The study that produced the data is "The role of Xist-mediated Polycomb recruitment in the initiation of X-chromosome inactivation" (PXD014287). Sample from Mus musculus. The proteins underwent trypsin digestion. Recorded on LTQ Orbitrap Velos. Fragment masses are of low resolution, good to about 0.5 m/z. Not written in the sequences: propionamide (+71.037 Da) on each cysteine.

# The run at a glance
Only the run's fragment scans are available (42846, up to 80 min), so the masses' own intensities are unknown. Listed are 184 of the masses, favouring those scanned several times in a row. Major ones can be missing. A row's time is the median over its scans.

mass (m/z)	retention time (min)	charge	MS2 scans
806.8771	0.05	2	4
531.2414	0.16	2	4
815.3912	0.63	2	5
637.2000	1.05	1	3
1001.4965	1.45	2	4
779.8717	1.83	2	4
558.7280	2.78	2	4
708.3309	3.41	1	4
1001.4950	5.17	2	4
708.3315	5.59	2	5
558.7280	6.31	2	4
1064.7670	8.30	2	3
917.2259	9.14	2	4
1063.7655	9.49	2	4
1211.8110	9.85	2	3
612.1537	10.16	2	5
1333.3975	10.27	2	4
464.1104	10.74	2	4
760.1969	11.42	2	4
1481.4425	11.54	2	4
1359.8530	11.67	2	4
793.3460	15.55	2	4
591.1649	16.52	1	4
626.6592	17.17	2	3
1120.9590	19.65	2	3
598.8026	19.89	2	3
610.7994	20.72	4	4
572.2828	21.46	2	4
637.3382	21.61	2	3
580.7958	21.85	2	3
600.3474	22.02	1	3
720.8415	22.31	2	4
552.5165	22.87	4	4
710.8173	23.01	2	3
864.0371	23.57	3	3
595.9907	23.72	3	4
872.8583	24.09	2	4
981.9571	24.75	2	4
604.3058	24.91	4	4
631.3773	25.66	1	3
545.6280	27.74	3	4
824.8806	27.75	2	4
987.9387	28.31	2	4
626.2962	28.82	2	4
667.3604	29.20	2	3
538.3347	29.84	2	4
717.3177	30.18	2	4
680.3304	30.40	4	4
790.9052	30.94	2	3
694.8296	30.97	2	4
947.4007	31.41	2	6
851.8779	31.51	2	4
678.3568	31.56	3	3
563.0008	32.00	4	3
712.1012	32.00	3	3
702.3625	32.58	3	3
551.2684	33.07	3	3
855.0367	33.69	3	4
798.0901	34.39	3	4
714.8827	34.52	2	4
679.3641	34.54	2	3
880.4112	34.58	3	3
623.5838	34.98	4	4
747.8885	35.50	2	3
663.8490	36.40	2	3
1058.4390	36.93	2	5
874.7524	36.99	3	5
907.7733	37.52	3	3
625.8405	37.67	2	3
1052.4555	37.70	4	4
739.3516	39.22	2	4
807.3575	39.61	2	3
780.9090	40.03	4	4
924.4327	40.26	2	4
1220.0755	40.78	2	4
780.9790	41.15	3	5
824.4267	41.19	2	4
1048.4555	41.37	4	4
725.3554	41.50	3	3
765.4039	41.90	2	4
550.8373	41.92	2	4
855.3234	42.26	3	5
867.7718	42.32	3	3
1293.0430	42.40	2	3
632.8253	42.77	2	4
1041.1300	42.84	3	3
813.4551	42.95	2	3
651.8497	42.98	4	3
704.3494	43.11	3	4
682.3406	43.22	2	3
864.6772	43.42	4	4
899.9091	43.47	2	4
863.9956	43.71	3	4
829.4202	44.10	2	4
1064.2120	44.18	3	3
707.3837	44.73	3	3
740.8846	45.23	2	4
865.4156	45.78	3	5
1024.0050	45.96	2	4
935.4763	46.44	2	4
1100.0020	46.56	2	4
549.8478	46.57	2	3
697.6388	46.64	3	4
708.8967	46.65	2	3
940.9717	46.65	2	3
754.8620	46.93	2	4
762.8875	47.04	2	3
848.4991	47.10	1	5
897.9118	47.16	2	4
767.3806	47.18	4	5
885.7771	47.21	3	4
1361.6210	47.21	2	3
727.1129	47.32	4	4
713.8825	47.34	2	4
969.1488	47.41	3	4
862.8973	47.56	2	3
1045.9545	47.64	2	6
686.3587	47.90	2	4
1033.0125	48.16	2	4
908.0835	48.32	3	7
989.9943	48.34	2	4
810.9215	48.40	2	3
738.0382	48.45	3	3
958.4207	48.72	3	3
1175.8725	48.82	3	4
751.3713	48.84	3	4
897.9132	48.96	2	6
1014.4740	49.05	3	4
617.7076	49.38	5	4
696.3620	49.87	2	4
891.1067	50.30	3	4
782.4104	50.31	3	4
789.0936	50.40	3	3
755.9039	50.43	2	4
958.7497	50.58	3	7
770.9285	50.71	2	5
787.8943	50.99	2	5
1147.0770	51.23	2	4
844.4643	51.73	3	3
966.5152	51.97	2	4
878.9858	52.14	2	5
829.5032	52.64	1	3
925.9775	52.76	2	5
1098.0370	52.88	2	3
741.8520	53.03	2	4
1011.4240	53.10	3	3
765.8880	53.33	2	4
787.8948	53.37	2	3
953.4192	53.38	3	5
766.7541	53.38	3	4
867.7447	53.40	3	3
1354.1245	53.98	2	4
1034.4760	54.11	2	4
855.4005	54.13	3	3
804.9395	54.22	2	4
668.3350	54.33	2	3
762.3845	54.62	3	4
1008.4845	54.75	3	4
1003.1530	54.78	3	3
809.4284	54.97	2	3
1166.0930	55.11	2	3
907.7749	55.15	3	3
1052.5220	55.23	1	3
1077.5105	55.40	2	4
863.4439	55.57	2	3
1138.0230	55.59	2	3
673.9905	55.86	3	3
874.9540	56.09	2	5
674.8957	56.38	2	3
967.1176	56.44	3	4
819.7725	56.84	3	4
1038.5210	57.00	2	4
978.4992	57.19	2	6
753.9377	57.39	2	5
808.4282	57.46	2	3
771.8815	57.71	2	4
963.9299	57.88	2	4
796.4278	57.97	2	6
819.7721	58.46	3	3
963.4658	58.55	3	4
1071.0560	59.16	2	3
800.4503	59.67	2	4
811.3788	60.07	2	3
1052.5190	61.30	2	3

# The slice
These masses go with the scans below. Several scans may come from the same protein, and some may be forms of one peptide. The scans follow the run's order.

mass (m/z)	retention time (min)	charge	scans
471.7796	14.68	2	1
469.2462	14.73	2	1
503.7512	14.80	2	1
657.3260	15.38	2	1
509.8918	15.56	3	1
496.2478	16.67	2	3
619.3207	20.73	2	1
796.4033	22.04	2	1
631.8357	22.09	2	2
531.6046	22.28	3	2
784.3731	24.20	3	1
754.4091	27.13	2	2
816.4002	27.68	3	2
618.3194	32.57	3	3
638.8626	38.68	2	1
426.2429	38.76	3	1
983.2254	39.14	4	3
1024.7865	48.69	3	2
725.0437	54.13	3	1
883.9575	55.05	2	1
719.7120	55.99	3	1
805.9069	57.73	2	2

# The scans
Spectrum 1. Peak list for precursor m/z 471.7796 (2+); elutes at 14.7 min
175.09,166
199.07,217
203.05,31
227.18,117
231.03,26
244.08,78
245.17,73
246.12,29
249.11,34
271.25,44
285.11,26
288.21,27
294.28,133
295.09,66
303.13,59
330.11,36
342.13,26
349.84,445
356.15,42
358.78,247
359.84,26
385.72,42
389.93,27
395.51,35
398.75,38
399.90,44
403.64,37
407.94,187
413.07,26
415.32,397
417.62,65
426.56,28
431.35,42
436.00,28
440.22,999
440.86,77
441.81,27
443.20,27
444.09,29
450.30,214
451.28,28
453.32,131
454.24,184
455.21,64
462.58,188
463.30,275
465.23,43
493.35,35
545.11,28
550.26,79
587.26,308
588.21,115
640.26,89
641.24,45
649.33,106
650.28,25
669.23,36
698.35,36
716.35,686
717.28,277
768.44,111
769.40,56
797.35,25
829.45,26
Top hit: IIEHFKR (firm)
Interpreted peaks: y5+ (716.35) | y5-H2O++ (349.84) | y6++ (415.32) | y4+ (587.26) | y5+ isotope (717.28) | y5++ (358.78) | a2+ (199.07) | y3+ (450.30) | p-H2O++ (462.58) | y1+ (175.09) | y4++ (294.28) | b2+ (227.18) | y4+ isotope (588.21) | b6+ (768.44) | b5+ (640.26) | y2+ (303.13) | b6+ isotope (769.40) | b5+ isotope (641.24) | a4+ (465.23) | b3+ (356.15) | y5-H2O+ (698.35) | b4+ (493.35) | y3+ isotope (451.28) | y6+ (829.45)

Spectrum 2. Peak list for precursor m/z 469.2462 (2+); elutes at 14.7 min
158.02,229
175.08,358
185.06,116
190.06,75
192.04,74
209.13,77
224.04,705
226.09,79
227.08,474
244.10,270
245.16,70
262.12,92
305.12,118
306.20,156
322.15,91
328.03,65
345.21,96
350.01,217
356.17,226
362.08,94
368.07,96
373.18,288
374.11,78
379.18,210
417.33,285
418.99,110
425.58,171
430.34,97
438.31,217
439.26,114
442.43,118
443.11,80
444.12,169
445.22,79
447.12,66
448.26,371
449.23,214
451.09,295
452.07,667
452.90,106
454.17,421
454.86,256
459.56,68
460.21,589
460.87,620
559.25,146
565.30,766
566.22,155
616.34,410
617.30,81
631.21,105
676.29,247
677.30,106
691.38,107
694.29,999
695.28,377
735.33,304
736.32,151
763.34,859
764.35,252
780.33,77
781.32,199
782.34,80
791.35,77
Top hit: SREVSGFR (firm)
Interpreted peaks: y6+ (694.29) | b7+ (763.34) | y5+ (565.30) | p-H2O++ (460.21) | b2-NH3+ (227.08) | b4-H2O+ (454.17) | b6+ (616.34) | y6+ isotope (695.28) | y1+ (175.08) | b3+ (373.18) | b2+ (244.10) | b7+ isotope (764.35) | y6-H2O+ (676.29) | b3-NH3+ (356.17) | y3+ (379.18) | y5+ isotope (566.22) | b5+ (559.25) | y2-NH3+ (305.12) | a3+ (345.21) | y2+ (322.15) | b6+ isotope (617.30) | b2-H2O+ (226.09) | b3+ isotope (374.11)

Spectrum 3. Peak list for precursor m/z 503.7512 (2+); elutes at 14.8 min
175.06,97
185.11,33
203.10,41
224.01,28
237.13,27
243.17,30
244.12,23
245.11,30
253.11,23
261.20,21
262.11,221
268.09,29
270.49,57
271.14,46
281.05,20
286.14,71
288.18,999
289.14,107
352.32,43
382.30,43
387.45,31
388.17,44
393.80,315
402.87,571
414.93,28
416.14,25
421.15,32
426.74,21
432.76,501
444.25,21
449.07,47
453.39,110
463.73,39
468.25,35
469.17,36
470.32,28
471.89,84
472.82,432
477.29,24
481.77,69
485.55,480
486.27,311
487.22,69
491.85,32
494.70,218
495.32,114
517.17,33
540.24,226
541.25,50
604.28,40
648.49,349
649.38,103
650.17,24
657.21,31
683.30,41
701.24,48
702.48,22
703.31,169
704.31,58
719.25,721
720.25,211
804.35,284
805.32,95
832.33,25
Top hit: TTTYHDLR (firm)
Interpreted peaks: y2+ (288.18) | b6+ (719.25) | y6++ (402.87) | y6+ (804.35) | y4+ (540.24) | p-H2O++ (494.70) | b6+ isotope (720.25) | y5+ (703.31) | y7++ (453.39) | y1+ or a2+ (175.06) | y6+ isotope (805.32) | b3-H2O+ (286.14) | y5+ isotope (704.31) | y4+ isotope (541.25) | b6-H2O+ (701.24) | b4-H2O+ (449.07) | b2+ (203.10) | b5+ (604.28) | b2-H2O+ (185.11) | b7+ (832.33)

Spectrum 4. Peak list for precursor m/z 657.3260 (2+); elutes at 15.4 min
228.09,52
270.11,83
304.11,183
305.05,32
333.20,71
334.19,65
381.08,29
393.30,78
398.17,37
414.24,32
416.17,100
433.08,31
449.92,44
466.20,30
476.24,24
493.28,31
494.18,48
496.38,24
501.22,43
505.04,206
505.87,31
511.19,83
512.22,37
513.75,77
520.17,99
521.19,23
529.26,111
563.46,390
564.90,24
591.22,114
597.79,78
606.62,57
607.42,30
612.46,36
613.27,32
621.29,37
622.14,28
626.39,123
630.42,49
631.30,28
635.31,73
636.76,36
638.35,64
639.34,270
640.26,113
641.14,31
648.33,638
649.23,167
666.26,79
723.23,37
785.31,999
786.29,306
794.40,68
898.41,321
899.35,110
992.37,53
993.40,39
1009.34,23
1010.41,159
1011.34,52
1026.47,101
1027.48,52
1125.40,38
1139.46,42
Top hit: TSVQIHGASEER (firm)
Interpreted peaks: y7+ (785.31) | y10++ (563.46) | y8+ (898.41) | y7+ isotope (786.29) | y2+ (304.11) | b10+ (1010.41) | y5+ (591.22) | b5+ (529.26) | y8+ isotope (899.35) | y9+ (1026.47) | b4+ (416.17) | y4+ (520.17) | b5-H2O+ (511.19) | b3-H2O+ (270.11) | b6+ (666.26) | y9++ (513.75) | b8+ (794.40) | a6+ (638.35) | b10-H2O+ (992.37) | b10+ isotope (1011.34) | y9+ isotope (1027.48) | a5+ (501.22) | b11+ (1139.46) | b4-H2O+ (398.17) | b7+ (723.23) | y3+ (433.08) | y4+ isotope (521.19) | y9-NH3+ (1009.34)

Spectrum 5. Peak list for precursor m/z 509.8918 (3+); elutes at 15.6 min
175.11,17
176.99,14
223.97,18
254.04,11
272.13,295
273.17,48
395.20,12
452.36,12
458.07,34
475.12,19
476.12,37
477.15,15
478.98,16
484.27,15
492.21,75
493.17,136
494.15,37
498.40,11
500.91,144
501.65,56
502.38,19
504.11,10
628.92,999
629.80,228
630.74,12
Top hit: HYDQDYYRDPR (good)
Interpreted peaks: b9++ (628.92) | y2+ (272.13) | b7++ or y7++ (493.17)

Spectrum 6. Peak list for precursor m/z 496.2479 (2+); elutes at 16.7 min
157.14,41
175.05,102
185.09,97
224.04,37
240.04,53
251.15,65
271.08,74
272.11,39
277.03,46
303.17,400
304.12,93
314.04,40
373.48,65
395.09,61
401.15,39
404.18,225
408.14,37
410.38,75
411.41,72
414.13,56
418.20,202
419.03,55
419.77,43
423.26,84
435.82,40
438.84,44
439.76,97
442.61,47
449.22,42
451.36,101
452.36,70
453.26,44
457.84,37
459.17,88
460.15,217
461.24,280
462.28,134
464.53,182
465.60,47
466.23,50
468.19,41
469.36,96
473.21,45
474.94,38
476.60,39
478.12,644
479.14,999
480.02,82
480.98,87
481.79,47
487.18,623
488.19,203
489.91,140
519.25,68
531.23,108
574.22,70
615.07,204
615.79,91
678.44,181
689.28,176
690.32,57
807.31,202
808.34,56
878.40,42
Top hit: LAEM[Oxidation]LDQR (firm)
Interpreted peaks: p-H2O++ (487.18) | y2+ (303.17) | b4+ (461.24) | y6++ (404.18) | y6+ (807.31) | y3+ (418.20) | b6+ (689.28) | y4+ (531.23) | y1+ (175.05) | y7++ (439.76) | b2+ (185.09) | b5+ (574.22) | b6+ isotope (690.32) | y6+ isotope (808.34) | y3+ isotope (419.03) | y7+ (878.40) | b3+ (314.04) | y3-NH3+ (401.15)

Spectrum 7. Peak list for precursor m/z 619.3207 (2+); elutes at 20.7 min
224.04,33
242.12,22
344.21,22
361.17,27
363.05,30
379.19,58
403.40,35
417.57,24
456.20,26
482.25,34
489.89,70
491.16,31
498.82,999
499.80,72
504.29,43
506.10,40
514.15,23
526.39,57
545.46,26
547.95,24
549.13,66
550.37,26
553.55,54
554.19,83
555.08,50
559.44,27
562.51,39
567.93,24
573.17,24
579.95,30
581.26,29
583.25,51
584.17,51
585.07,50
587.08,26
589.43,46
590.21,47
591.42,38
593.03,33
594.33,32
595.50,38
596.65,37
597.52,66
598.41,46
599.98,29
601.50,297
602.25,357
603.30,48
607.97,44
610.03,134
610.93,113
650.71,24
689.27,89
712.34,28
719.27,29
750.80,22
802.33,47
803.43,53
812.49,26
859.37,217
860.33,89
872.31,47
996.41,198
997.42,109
Top hit: LQHGLYYTSR (firm)
Interpreted peaks: y8++ (498.82) | y7+ (859.37) | y8+ (996.41) | p-H2O++ (610.03) | y8+ isotope (997.42) | y7+ isotope (860.33) | y5+ (689.27) | y9-H2O++ or y9-NH3++ (554.19) | b3+ (379.19) | y6+ (802.33) | b2-H2O+ (224.04) | y3+ (363.05) | b6+ (712.34) | b3-H2O+ (361.17) | b2+ (242.12)

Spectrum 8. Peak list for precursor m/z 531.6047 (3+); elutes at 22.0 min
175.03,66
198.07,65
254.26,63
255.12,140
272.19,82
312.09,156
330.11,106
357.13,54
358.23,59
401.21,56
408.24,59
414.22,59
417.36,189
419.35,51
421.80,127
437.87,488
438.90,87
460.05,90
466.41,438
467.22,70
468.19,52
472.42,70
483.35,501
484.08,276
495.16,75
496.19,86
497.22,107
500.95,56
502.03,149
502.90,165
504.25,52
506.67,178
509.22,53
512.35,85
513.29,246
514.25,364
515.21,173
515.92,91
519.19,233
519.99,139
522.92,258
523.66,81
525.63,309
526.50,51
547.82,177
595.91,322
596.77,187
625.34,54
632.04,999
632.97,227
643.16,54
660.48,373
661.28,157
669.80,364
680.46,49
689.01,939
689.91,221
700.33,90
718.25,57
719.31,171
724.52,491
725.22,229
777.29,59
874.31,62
Top hit: GSAGGPAYGPPPSLHAR isolated at M+1 (firm)
Interpreted peaks: y12++ (632.04) | y14++ (689.01) | y15+++ (483.35) | y15++ (724.52) | y8++ (437.87) | y9++ (466.41) | y13++ (660.48) | p-H2O+++ (525.63) | y10++ (547.82) | b5-H2O+ (312.09) | b4-H2O+ (255.12) | y12+++ (421.80) | b5+ (330.11) | b9-H2O+ or b16-H2O++ (700.33) | y4+ or b12-H2O++ (496.19) | y1+ (175.03) | b3-H2O+ (198.07) | y8+ (874.31) | y7+ (777.29) | b10++ (408.24) | b9+ (718.25) | y6+ (680.46)

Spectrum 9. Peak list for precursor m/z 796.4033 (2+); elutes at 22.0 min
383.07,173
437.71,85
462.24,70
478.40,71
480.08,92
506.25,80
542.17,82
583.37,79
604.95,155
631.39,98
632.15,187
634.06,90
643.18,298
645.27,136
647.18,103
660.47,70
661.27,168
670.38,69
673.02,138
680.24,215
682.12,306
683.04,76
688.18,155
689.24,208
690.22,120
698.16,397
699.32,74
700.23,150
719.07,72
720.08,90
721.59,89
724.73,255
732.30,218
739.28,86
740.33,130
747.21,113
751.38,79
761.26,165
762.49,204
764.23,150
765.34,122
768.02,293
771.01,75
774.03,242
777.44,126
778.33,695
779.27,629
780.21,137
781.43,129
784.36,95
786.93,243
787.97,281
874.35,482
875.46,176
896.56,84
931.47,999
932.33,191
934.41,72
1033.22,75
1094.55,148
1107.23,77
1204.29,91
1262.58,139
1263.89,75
Top hit: GSAGGPAYGPPPSLHAR (firm)
Interpreted peaks: y9+ (931.47) | y8+ (874.35) | b8-H2O+ (643.18) | y16++ (768.02) | y6+ (680.24) | y9+ isotope (932.33) | y8+ isotope (875.46) | y3+ (383.07) | b8+ (661.27) | b9-H2O+ (700.23) | y10+ (1094.55) | y12+ (1262.58) | y7+ (777.44) | b7-H2O+ (480.08) | y8++ (437.71) | y13++ (660.47)

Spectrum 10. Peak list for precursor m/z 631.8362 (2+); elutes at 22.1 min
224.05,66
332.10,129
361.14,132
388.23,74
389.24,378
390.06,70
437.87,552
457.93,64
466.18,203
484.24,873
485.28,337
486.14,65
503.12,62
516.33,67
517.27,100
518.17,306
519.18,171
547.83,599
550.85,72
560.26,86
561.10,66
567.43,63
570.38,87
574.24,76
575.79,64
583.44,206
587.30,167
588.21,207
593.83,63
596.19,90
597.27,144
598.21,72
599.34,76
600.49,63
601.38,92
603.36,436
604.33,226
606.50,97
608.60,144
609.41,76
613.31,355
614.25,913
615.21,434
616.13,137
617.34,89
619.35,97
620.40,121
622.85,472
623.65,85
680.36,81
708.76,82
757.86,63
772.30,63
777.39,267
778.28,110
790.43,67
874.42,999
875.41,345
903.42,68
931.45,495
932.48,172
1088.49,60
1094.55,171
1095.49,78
Compared with scan 9, this peptide measures about 329.13 Da lighter. Shared peaks include that scan's y7+, y8+, y8++, y9+ and y10+. Shifted by that mass: scan 9's b8+ to 332.10 (b3+ here).
Top hit: PAYGPPPSLHAR (firm)
Interpreted peaks: y8+ (874.42) | y10++ (547.83) | y8++ (437.87) | y9+ (931.45) | p-H2O++ (622.85) | b4+ or y7++ (389.24) | y8+ isotope (875.41) | y7+ (777.39) | y5+ or y11++ (583.44) | y9++ (466.18) | y9+ isotope (932.48) | y10+ (1094.55) | a4+ (361.14) | b3+ (332.10) | y7+ isotope (778.28) | y6+ or b7+ (680.36) | y10+ isotope (1095.49) | y11-H2O++ (574.24) | b11+ (1088.49)

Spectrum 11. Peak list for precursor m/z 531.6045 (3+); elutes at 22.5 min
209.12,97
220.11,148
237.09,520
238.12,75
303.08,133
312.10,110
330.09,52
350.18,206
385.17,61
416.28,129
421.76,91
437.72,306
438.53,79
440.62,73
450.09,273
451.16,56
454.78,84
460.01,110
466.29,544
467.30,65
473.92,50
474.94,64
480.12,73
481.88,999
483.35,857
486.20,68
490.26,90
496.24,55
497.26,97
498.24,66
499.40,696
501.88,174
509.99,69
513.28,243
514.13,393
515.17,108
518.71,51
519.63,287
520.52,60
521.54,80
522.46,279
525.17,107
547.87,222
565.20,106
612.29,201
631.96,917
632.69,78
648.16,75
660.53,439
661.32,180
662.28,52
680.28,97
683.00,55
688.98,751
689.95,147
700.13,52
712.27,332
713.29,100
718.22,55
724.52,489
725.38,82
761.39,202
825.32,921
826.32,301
Top hit: GSAGGPAYGPPPSLHAR isolated at M+1 (firm)
Interpreted peaks: y12++ (631.96) | y15+++ (483.35) | y14++ (688.98) | y9++ (466.29) | y15++ (724.52) | y13++ (660.53) | y8++ (437.72) | y10++ (547.87) | b5-H2O+ (312.10) | y6+ (680.28) | y12+++ (421.76) | b7-H2O+ (480.12) | b9+ (718.22) | b5+ (330.09)

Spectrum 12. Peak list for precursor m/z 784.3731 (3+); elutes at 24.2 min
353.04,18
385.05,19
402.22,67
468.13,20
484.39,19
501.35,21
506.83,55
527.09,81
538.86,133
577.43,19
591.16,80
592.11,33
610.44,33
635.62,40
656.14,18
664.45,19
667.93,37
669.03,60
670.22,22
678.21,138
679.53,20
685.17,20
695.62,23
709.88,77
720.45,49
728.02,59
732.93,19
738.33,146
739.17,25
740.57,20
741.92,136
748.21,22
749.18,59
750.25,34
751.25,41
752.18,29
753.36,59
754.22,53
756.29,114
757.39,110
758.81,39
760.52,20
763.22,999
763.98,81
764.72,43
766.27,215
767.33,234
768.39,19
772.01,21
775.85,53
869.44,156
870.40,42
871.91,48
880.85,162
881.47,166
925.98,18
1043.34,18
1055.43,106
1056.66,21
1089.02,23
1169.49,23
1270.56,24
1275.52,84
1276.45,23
Top hit: M[Oxidation]GDRDLRTDYNEPGTIPSAAR (good)
Interpreted peaks: y16++ (880.85) | y9+ or b15++ (869.44) | y18+++ (678.21) | b12++ (741.92) | b9++ (538.86) | y12+ (1275.52) | b5+ (591.16) | b5+ isotope (592.11) | y12+ isotope (1276.45) | b20++ (1089.02) | y5+ (501.35)

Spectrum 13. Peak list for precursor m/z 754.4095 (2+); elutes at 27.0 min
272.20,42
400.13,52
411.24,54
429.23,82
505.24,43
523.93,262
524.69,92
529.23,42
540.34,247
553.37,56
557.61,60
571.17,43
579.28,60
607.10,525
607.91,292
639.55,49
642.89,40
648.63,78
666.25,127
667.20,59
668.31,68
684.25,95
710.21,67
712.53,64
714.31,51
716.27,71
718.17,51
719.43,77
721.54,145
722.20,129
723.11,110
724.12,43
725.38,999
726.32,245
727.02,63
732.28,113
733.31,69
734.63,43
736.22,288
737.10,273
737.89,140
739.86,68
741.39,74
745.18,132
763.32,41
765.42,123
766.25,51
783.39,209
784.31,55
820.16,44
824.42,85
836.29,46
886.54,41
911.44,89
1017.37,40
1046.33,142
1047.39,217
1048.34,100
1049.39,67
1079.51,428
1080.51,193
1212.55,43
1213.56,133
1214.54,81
Top hit: LVSEPASVPVEQPR (firm)
Interpreted peaks: y6+ (725.38) | y10+ (1079.51) | y10++ (540.34) | y6+ isotope (726.32) | b8+ (783.39) | y10+ isotope (1080.51) | p-H2O++ (745.18) | b7-H2O+ (666.25) | b8-H2O+ (765.42) | b7+ (684.25) | y8+ (911.44) | y7+ (824.42) | b4+ (429.23) | b6-H2O+ (579.28) | b7-H2O+ isotope (667.20) | b8+ isotope (784.31) | b4-H2O+ (411.24) | y3+ (400.13) | b8-H2O+ isotope (766.25) | y4+ (529.23)

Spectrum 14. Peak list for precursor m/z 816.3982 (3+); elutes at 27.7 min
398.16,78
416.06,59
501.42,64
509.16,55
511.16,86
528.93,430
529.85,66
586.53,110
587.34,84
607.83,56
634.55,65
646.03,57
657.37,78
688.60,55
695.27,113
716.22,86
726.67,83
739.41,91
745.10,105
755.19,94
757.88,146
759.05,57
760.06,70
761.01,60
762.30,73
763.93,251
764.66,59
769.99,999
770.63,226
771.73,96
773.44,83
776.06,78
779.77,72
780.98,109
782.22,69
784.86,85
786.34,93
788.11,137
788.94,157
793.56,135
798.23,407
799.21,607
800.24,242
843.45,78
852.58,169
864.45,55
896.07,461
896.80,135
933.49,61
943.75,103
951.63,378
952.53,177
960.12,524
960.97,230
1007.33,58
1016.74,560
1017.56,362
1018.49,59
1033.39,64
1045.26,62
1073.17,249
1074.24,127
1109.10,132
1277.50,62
Top hit: SGSALLQSQSSTEDPKDEPTELK (good)
Interpreted peaks: y18++ (1016.74) | y17++ (960.12) | y16++ (896.07) | y9++ (528.93) | y19++ (1073.17) | y15++ (852.58) | y10++ (586.53) | y13++ or b15++ (745.10) | y20+++ (739.41) | b6-H2O+ (511.16) | b5-H2O+ (398.16) | b7+ (657.37) | y15-H2O++ (843.45)

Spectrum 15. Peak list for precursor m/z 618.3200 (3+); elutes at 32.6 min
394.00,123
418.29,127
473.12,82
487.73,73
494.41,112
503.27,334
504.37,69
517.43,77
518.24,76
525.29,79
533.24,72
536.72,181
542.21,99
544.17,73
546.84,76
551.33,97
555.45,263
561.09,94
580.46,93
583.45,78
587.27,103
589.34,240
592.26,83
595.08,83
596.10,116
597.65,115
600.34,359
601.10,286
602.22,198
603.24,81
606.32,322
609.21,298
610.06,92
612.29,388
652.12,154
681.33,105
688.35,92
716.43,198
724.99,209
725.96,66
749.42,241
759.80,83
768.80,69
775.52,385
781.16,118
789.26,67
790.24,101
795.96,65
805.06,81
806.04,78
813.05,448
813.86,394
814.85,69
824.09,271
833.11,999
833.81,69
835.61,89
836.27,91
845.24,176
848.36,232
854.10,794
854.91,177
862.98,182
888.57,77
Top hit: STDTSLKDGLFHEFKK (firm)
Interpreted peaks: y14++ (833.11) | b15++ (854.10) | p-H2O+++ (612.29) | y13++ (775.52) | y8++ (503.27) | b8+ (848.36) | y12++ (724.99) | b12++ (652.12) | y11++ (681.33) | b6-H2O+ (587.27) | y4+ (551.33) | y9++ (561.09) | y5+ (688.35) | y6+ (835.61) | y4-H2O+ (533.24)

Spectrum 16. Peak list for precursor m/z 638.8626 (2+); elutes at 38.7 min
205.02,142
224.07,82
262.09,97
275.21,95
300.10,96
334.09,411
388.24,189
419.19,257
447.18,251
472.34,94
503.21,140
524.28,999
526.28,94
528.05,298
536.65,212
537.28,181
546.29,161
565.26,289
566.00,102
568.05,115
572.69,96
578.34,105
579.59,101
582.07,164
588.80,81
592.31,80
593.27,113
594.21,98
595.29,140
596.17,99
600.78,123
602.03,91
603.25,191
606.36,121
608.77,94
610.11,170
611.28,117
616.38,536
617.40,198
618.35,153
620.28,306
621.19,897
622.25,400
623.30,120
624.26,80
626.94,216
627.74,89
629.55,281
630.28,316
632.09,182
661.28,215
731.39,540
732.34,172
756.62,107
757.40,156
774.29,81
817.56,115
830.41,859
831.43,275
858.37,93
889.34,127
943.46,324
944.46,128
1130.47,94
Top hit: FGEIVDIDIKK (firm)
Interpreted peaks: y7+ (830.41) | y6+ (731.39) | y5+ (616.38) | b3+ (334.09) | y8+ (943.46) | p-H2O++ (630.28) | y10++ (565.26) | y7+ isotope (831.43) | a4+ (419.19) | b4+ (447.18) | b6+ (661.28) | y5+ isotope (617.40) | y3+ (388.24) | y6+ isotope (732.34) | b5+ (546.29) | b2+ (205.02) | y4+ (503.21) | y8+ isotope (944.46) | b8+ (889.34) | y2+ (275.21) | y8++ (472.34) | b10+ (1130.47) | b7+ (774.29)

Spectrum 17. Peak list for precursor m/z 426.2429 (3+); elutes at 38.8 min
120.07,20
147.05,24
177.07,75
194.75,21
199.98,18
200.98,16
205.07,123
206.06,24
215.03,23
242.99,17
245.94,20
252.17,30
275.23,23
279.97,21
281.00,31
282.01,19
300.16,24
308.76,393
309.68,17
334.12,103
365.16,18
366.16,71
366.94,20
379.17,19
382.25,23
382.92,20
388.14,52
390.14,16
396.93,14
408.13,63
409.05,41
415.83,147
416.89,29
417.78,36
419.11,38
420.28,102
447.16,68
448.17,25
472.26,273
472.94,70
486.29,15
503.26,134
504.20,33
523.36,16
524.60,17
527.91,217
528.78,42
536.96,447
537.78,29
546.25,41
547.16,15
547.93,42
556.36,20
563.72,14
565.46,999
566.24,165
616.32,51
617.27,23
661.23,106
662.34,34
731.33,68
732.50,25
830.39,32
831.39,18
Same neutral mass as scan 16, at another charge and at about the same time. Recurring here: that scan's b6+, y2+, y4+, y5+, y6+, y7+, y8++ and y10++.
Top hit: FGEIVDIDIKK (firm)
Interpreted peaks: y10++ (565.46) | y9++ (536.96) | y5++ (308.76) | y8++ (472.26) | y9-H2O++ (527.91) | y7++ (415.83) | y4+ (503.26) | b2+ (205.07) | b6+ (661.23) | b3+ (334.12) | p-H2O+++ (420.28) | a2+ (177.07) | y6++ (366.16) | b4+ (447.16) | y6+ (731.33) | y5+ (616.32) | b5+ (546.25) | b6+ isotope (662.34) | y4+ isotope (504.20) | y7+ (830.39) | y4++ (252.17) | b4+ isotope (448.17) | y6+ isotope (732.50) | y1+ (147.05) | y2+ (275.23) | y5+ isotope (617.27) | y7+ isotope (831.39) | b5+ isotope (547.16)

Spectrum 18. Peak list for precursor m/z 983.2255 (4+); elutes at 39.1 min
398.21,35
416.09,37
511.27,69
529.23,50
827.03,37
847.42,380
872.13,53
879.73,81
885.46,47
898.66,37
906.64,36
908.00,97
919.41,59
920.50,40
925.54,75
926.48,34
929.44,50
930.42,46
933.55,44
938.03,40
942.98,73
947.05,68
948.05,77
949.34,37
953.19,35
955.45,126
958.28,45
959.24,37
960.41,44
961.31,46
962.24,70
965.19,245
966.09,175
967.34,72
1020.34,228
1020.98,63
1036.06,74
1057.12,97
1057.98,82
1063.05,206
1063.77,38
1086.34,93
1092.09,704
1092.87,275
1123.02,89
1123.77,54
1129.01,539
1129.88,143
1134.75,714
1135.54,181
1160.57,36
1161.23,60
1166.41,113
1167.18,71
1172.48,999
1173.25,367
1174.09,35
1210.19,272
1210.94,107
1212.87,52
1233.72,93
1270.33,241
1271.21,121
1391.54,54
Top hit: SGSALLQSQSSTEDPKDEPTELKQDSEDLATHSSALK (good)
Interpreted peaks: y32+++ (1172.48) | y31+++ (1134.75) | y30+++ (1092.09) | y23+++ (847.42) | y33+++ (1210.19) | y23++ or b24-H2O++ (1270.33) | y28+++ (1020.34) | y29+++ (1063.05) | y34+++ (1233.72) | b6-H2O+ (511.27) | b14+ (1391.54) | b6+ (529.23) | b5+ (416.09) | b5-H2O+ (398.21)

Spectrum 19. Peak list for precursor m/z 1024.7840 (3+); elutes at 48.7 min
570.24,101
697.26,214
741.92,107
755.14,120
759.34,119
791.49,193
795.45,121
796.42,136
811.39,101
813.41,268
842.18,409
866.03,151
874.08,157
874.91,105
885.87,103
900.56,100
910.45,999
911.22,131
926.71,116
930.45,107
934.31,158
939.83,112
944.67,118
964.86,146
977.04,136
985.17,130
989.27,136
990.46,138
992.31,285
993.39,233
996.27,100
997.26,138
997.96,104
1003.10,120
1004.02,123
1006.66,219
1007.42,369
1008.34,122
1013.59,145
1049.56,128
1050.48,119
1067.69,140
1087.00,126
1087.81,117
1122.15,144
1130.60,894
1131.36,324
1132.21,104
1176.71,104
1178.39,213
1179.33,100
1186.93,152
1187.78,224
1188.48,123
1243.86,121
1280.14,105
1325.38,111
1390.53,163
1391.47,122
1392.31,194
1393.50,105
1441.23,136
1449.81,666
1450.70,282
Top hit: QEEEALLSEM[Oxidation]DVTGQAFEDM[Oxidation]QEQNIR (good)
Interpreted peaks: y19++ (1130.60) | b25++ (1449.81) | y14++ (842.18) | b7+ (813.41) | y9+ (1178.39) | y13++ (791.49) | b12+ (1390.53) | y7+ (934.31) | y20++ (1186.93) | y8+ (1049.56) | y18++ (1087.00) | b12+ isotope (1391.47) | y21++ (1243.86) | y10+ (1325.38) | y9+ isotope (1179.33)

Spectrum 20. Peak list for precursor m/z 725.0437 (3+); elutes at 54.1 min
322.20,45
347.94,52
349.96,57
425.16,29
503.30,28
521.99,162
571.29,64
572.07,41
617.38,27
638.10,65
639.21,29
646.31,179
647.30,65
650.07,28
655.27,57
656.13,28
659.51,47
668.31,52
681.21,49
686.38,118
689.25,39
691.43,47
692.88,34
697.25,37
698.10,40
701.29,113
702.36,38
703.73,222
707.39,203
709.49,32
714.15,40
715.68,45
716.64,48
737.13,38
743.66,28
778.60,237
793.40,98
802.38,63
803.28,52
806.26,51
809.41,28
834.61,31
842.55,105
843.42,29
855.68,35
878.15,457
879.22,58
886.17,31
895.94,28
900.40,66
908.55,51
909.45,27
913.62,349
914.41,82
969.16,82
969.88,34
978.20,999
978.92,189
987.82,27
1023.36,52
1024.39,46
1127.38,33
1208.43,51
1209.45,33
Top hit: AM[Oxidation]EAAQLADDLKAQLELAQK (firm)
Interpreted peaks: y18++ (978.20) | y16++ (878.15) | y17++ (913.62) | y14++ (778.60) | y18-H2O+++ (646.31) | y12++ (686.38) | y6+ (701.29) | y15++ (842.55) | b15++ (793.40) | y18-H2O++ (969.16) | y8+ (900.40) | b8+ (802.38) | b3+ (347.94) | y6+ isotope (702.36)

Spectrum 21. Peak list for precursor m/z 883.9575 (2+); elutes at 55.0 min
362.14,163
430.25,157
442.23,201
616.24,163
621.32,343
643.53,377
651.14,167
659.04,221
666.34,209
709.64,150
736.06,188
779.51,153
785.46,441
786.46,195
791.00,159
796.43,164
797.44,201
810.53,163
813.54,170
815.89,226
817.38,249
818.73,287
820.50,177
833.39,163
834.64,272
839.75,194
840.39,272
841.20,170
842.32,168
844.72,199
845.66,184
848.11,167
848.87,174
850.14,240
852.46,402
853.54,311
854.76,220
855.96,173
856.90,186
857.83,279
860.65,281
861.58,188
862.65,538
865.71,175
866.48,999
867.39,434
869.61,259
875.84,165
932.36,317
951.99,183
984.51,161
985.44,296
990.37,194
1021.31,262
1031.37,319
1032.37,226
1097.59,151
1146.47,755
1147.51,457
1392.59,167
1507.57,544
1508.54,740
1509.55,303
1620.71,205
Top hit: RGSEGGVAAFVDFVDIK (firm)
Interpreted peaks: b12+ (1146.47) | b15+ (1507.57) | b12+ isotope (1147.51) | b9+ (785.46) | b7+ (643.53) | y5+ (621.32) | b11+ (1031.37) | b10+ (932.36) | y7-H2O+ (817.38) | b11+ isotope (1032.37) | b16+ (1620.71) | b9+ isotope (786.46) | b14+ (1392.59) | b4+ (430.25)

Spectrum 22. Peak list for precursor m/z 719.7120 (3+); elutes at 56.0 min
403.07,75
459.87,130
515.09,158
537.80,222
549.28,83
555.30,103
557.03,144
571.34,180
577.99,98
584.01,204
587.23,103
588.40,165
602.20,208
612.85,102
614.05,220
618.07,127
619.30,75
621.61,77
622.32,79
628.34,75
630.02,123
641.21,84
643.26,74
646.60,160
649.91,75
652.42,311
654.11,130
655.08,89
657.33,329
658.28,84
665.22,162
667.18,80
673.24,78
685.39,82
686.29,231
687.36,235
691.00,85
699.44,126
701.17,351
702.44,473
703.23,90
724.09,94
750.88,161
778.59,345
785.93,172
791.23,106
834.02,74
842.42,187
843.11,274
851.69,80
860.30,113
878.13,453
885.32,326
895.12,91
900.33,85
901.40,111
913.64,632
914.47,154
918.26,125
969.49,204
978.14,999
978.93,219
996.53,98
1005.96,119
Relative to scan 20, this peptide measures about 16.00 Da lighter. The peaks in common include scan 20's y6+, y8+, y12++, y14++, y15++, y16++, y17++ and y18++.
Top hit: AMEAAQLADDLKAQLELAQK (firm)
Interpreted peaks: y18++ (978.14) | y17++ (913.64) | y16++ (878.13) | y6+ (701.17) | y14++ (778.59) | y18+++ (652.42) | y12++ (686.29) | b6+ (602.20) | y15++ (842.42) | y5+ (588.40) | b19++ (1005.96) | b9+ (901.40) | y8+ (900.33) | b4+ (403.07)

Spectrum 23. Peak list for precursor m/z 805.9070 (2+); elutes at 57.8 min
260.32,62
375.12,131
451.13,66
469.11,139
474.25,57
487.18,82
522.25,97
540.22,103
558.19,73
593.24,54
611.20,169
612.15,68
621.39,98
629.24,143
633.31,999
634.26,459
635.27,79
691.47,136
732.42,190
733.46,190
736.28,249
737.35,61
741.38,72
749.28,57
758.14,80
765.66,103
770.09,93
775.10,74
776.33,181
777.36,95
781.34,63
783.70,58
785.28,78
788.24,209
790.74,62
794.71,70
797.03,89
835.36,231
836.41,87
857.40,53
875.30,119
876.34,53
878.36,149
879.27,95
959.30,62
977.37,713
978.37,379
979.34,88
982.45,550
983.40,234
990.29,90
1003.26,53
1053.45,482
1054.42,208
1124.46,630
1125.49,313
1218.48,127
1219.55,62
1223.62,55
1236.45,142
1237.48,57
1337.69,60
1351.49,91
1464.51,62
Compared with scan 21, the neutral mass is about 156.10 Da lighter. Recurring here: scan 21's y5+. Shifted by that mass: scan 21's b7+ to 487.18 (b6+ here), b9+ to 629.24 (b8+ here), b10+ to 776.33 (b9+ here), b11+ to 875.30 (b10+ here), b12+ to 990.29 (b11+ here).
Top hit: GSEGGVAAFVDFVDIK (firm)
Interpreted peaks: y10+ (1124.46) | y8+ (982.45) | y9+ (1053.45) | y10+ isotope (1125.49) | y6+ (736.28) | y8+ isotope (983.40) | y7+ (835.36) | y9+ isotope (1054.42) | b9+ (776.33) | b8-H2O+ (611.20) | b8+ (629.24) | b13+ (1236.45) | b6-H2O+ (469.11) | y3+ (375.12) | b13-H2O+ (1218.48) | b10+ (875.30) | b7-H2O+ (540.22) | y5+ (621.39) | b9+ isotope (777.36) | b14+ (1351.49) | b11+ (990.29) | p-H2O++ (797.03) | y7+ isotope (836.41) | b6+ (487.18) | b9-H2O+ (758.14) | b7+ (558.19) | b8-H2O+ isotope (612.15) | b13-H2O+ isotope (1219.55) | b15+ (1464.51) | y6+ isotope (737.35) | y13+ (1337.69) | y4+ (474.25) | b13+ isotope (1237.48) | y11+ (1223.62) | b10-H2O+ (857.40) | b10+ isotope (876.34)

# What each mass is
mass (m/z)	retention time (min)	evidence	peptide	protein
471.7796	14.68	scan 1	IIEHFKR	Spen
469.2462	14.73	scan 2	SREVSGFR	Spen
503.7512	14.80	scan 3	TTTYHDLR	Spen
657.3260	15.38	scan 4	TSVQIHGASEER	Spen
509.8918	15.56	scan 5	HYDQDYYRDPR	Spen
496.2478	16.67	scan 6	LAEM[Oxidation]LDQR	Rnf20
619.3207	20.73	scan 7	LQHGLYYTSR	Spen
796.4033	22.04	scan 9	GSAGGPAYGPPPSLHAR	Spen
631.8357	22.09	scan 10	PAYGPPPSLHAR	Spen
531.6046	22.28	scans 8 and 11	GSAGGPAYGPPPSLHAR isolated at M+1	Spen
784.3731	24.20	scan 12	M[Oxidation]GDRDLRTDYNEPGTIPSAAR	Spen
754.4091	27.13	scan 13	LVSEPASVPVEQPR	a variant or close relative of Spen
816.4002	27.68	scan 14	SGSALLQSQSSTEDPKDEPTELK	Rnf20
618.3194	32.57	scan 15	STDTSLKDGLFHEFKK	a variant or close relative of Spen
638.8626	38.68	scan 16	FGEIVDIDIKK	Spen
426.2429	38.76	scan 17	FGEIVDIDIKK	Spen
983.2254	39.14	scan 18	SGSALLQSQSSTEDPKDEPTELKQDSEDLATHSSALK	Rnf20
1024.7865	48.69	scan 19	QEEEALLSEM[Oxidation]DVTGQAFEDM[Oxidation]QEQNIR	Rnf20
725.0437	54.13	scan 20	AM[Oxidation]EAAQLADDLKAQLELAQK	Rnf20
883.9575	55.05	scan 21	RGSEGGVAAFVDFVDIK	Spen
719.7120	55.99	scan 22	AMEAAQLADDLKAQLELAQK	Rnf20
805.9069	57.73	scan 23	GSEGGVAAFVDFVDIK	Spen

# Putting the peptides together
- Scans 1, 2, 3, 4, 5, 7, 8, 9, 10, 11, 12, 13, 15, 16, 17, 21 and 23: 14 peptides of Msx2-interacting protein (Spen, Q62504) or of its close relatives.
- Scans 6, 14, 18, 19, 20 and 22: 5 peptides of E3 ubiquitin-protein ligase BRE1A (Rnf20, Q5DTM8). These scans cover residues 58-65, 515-551, 721-746 and 835-854 of its 973 residues.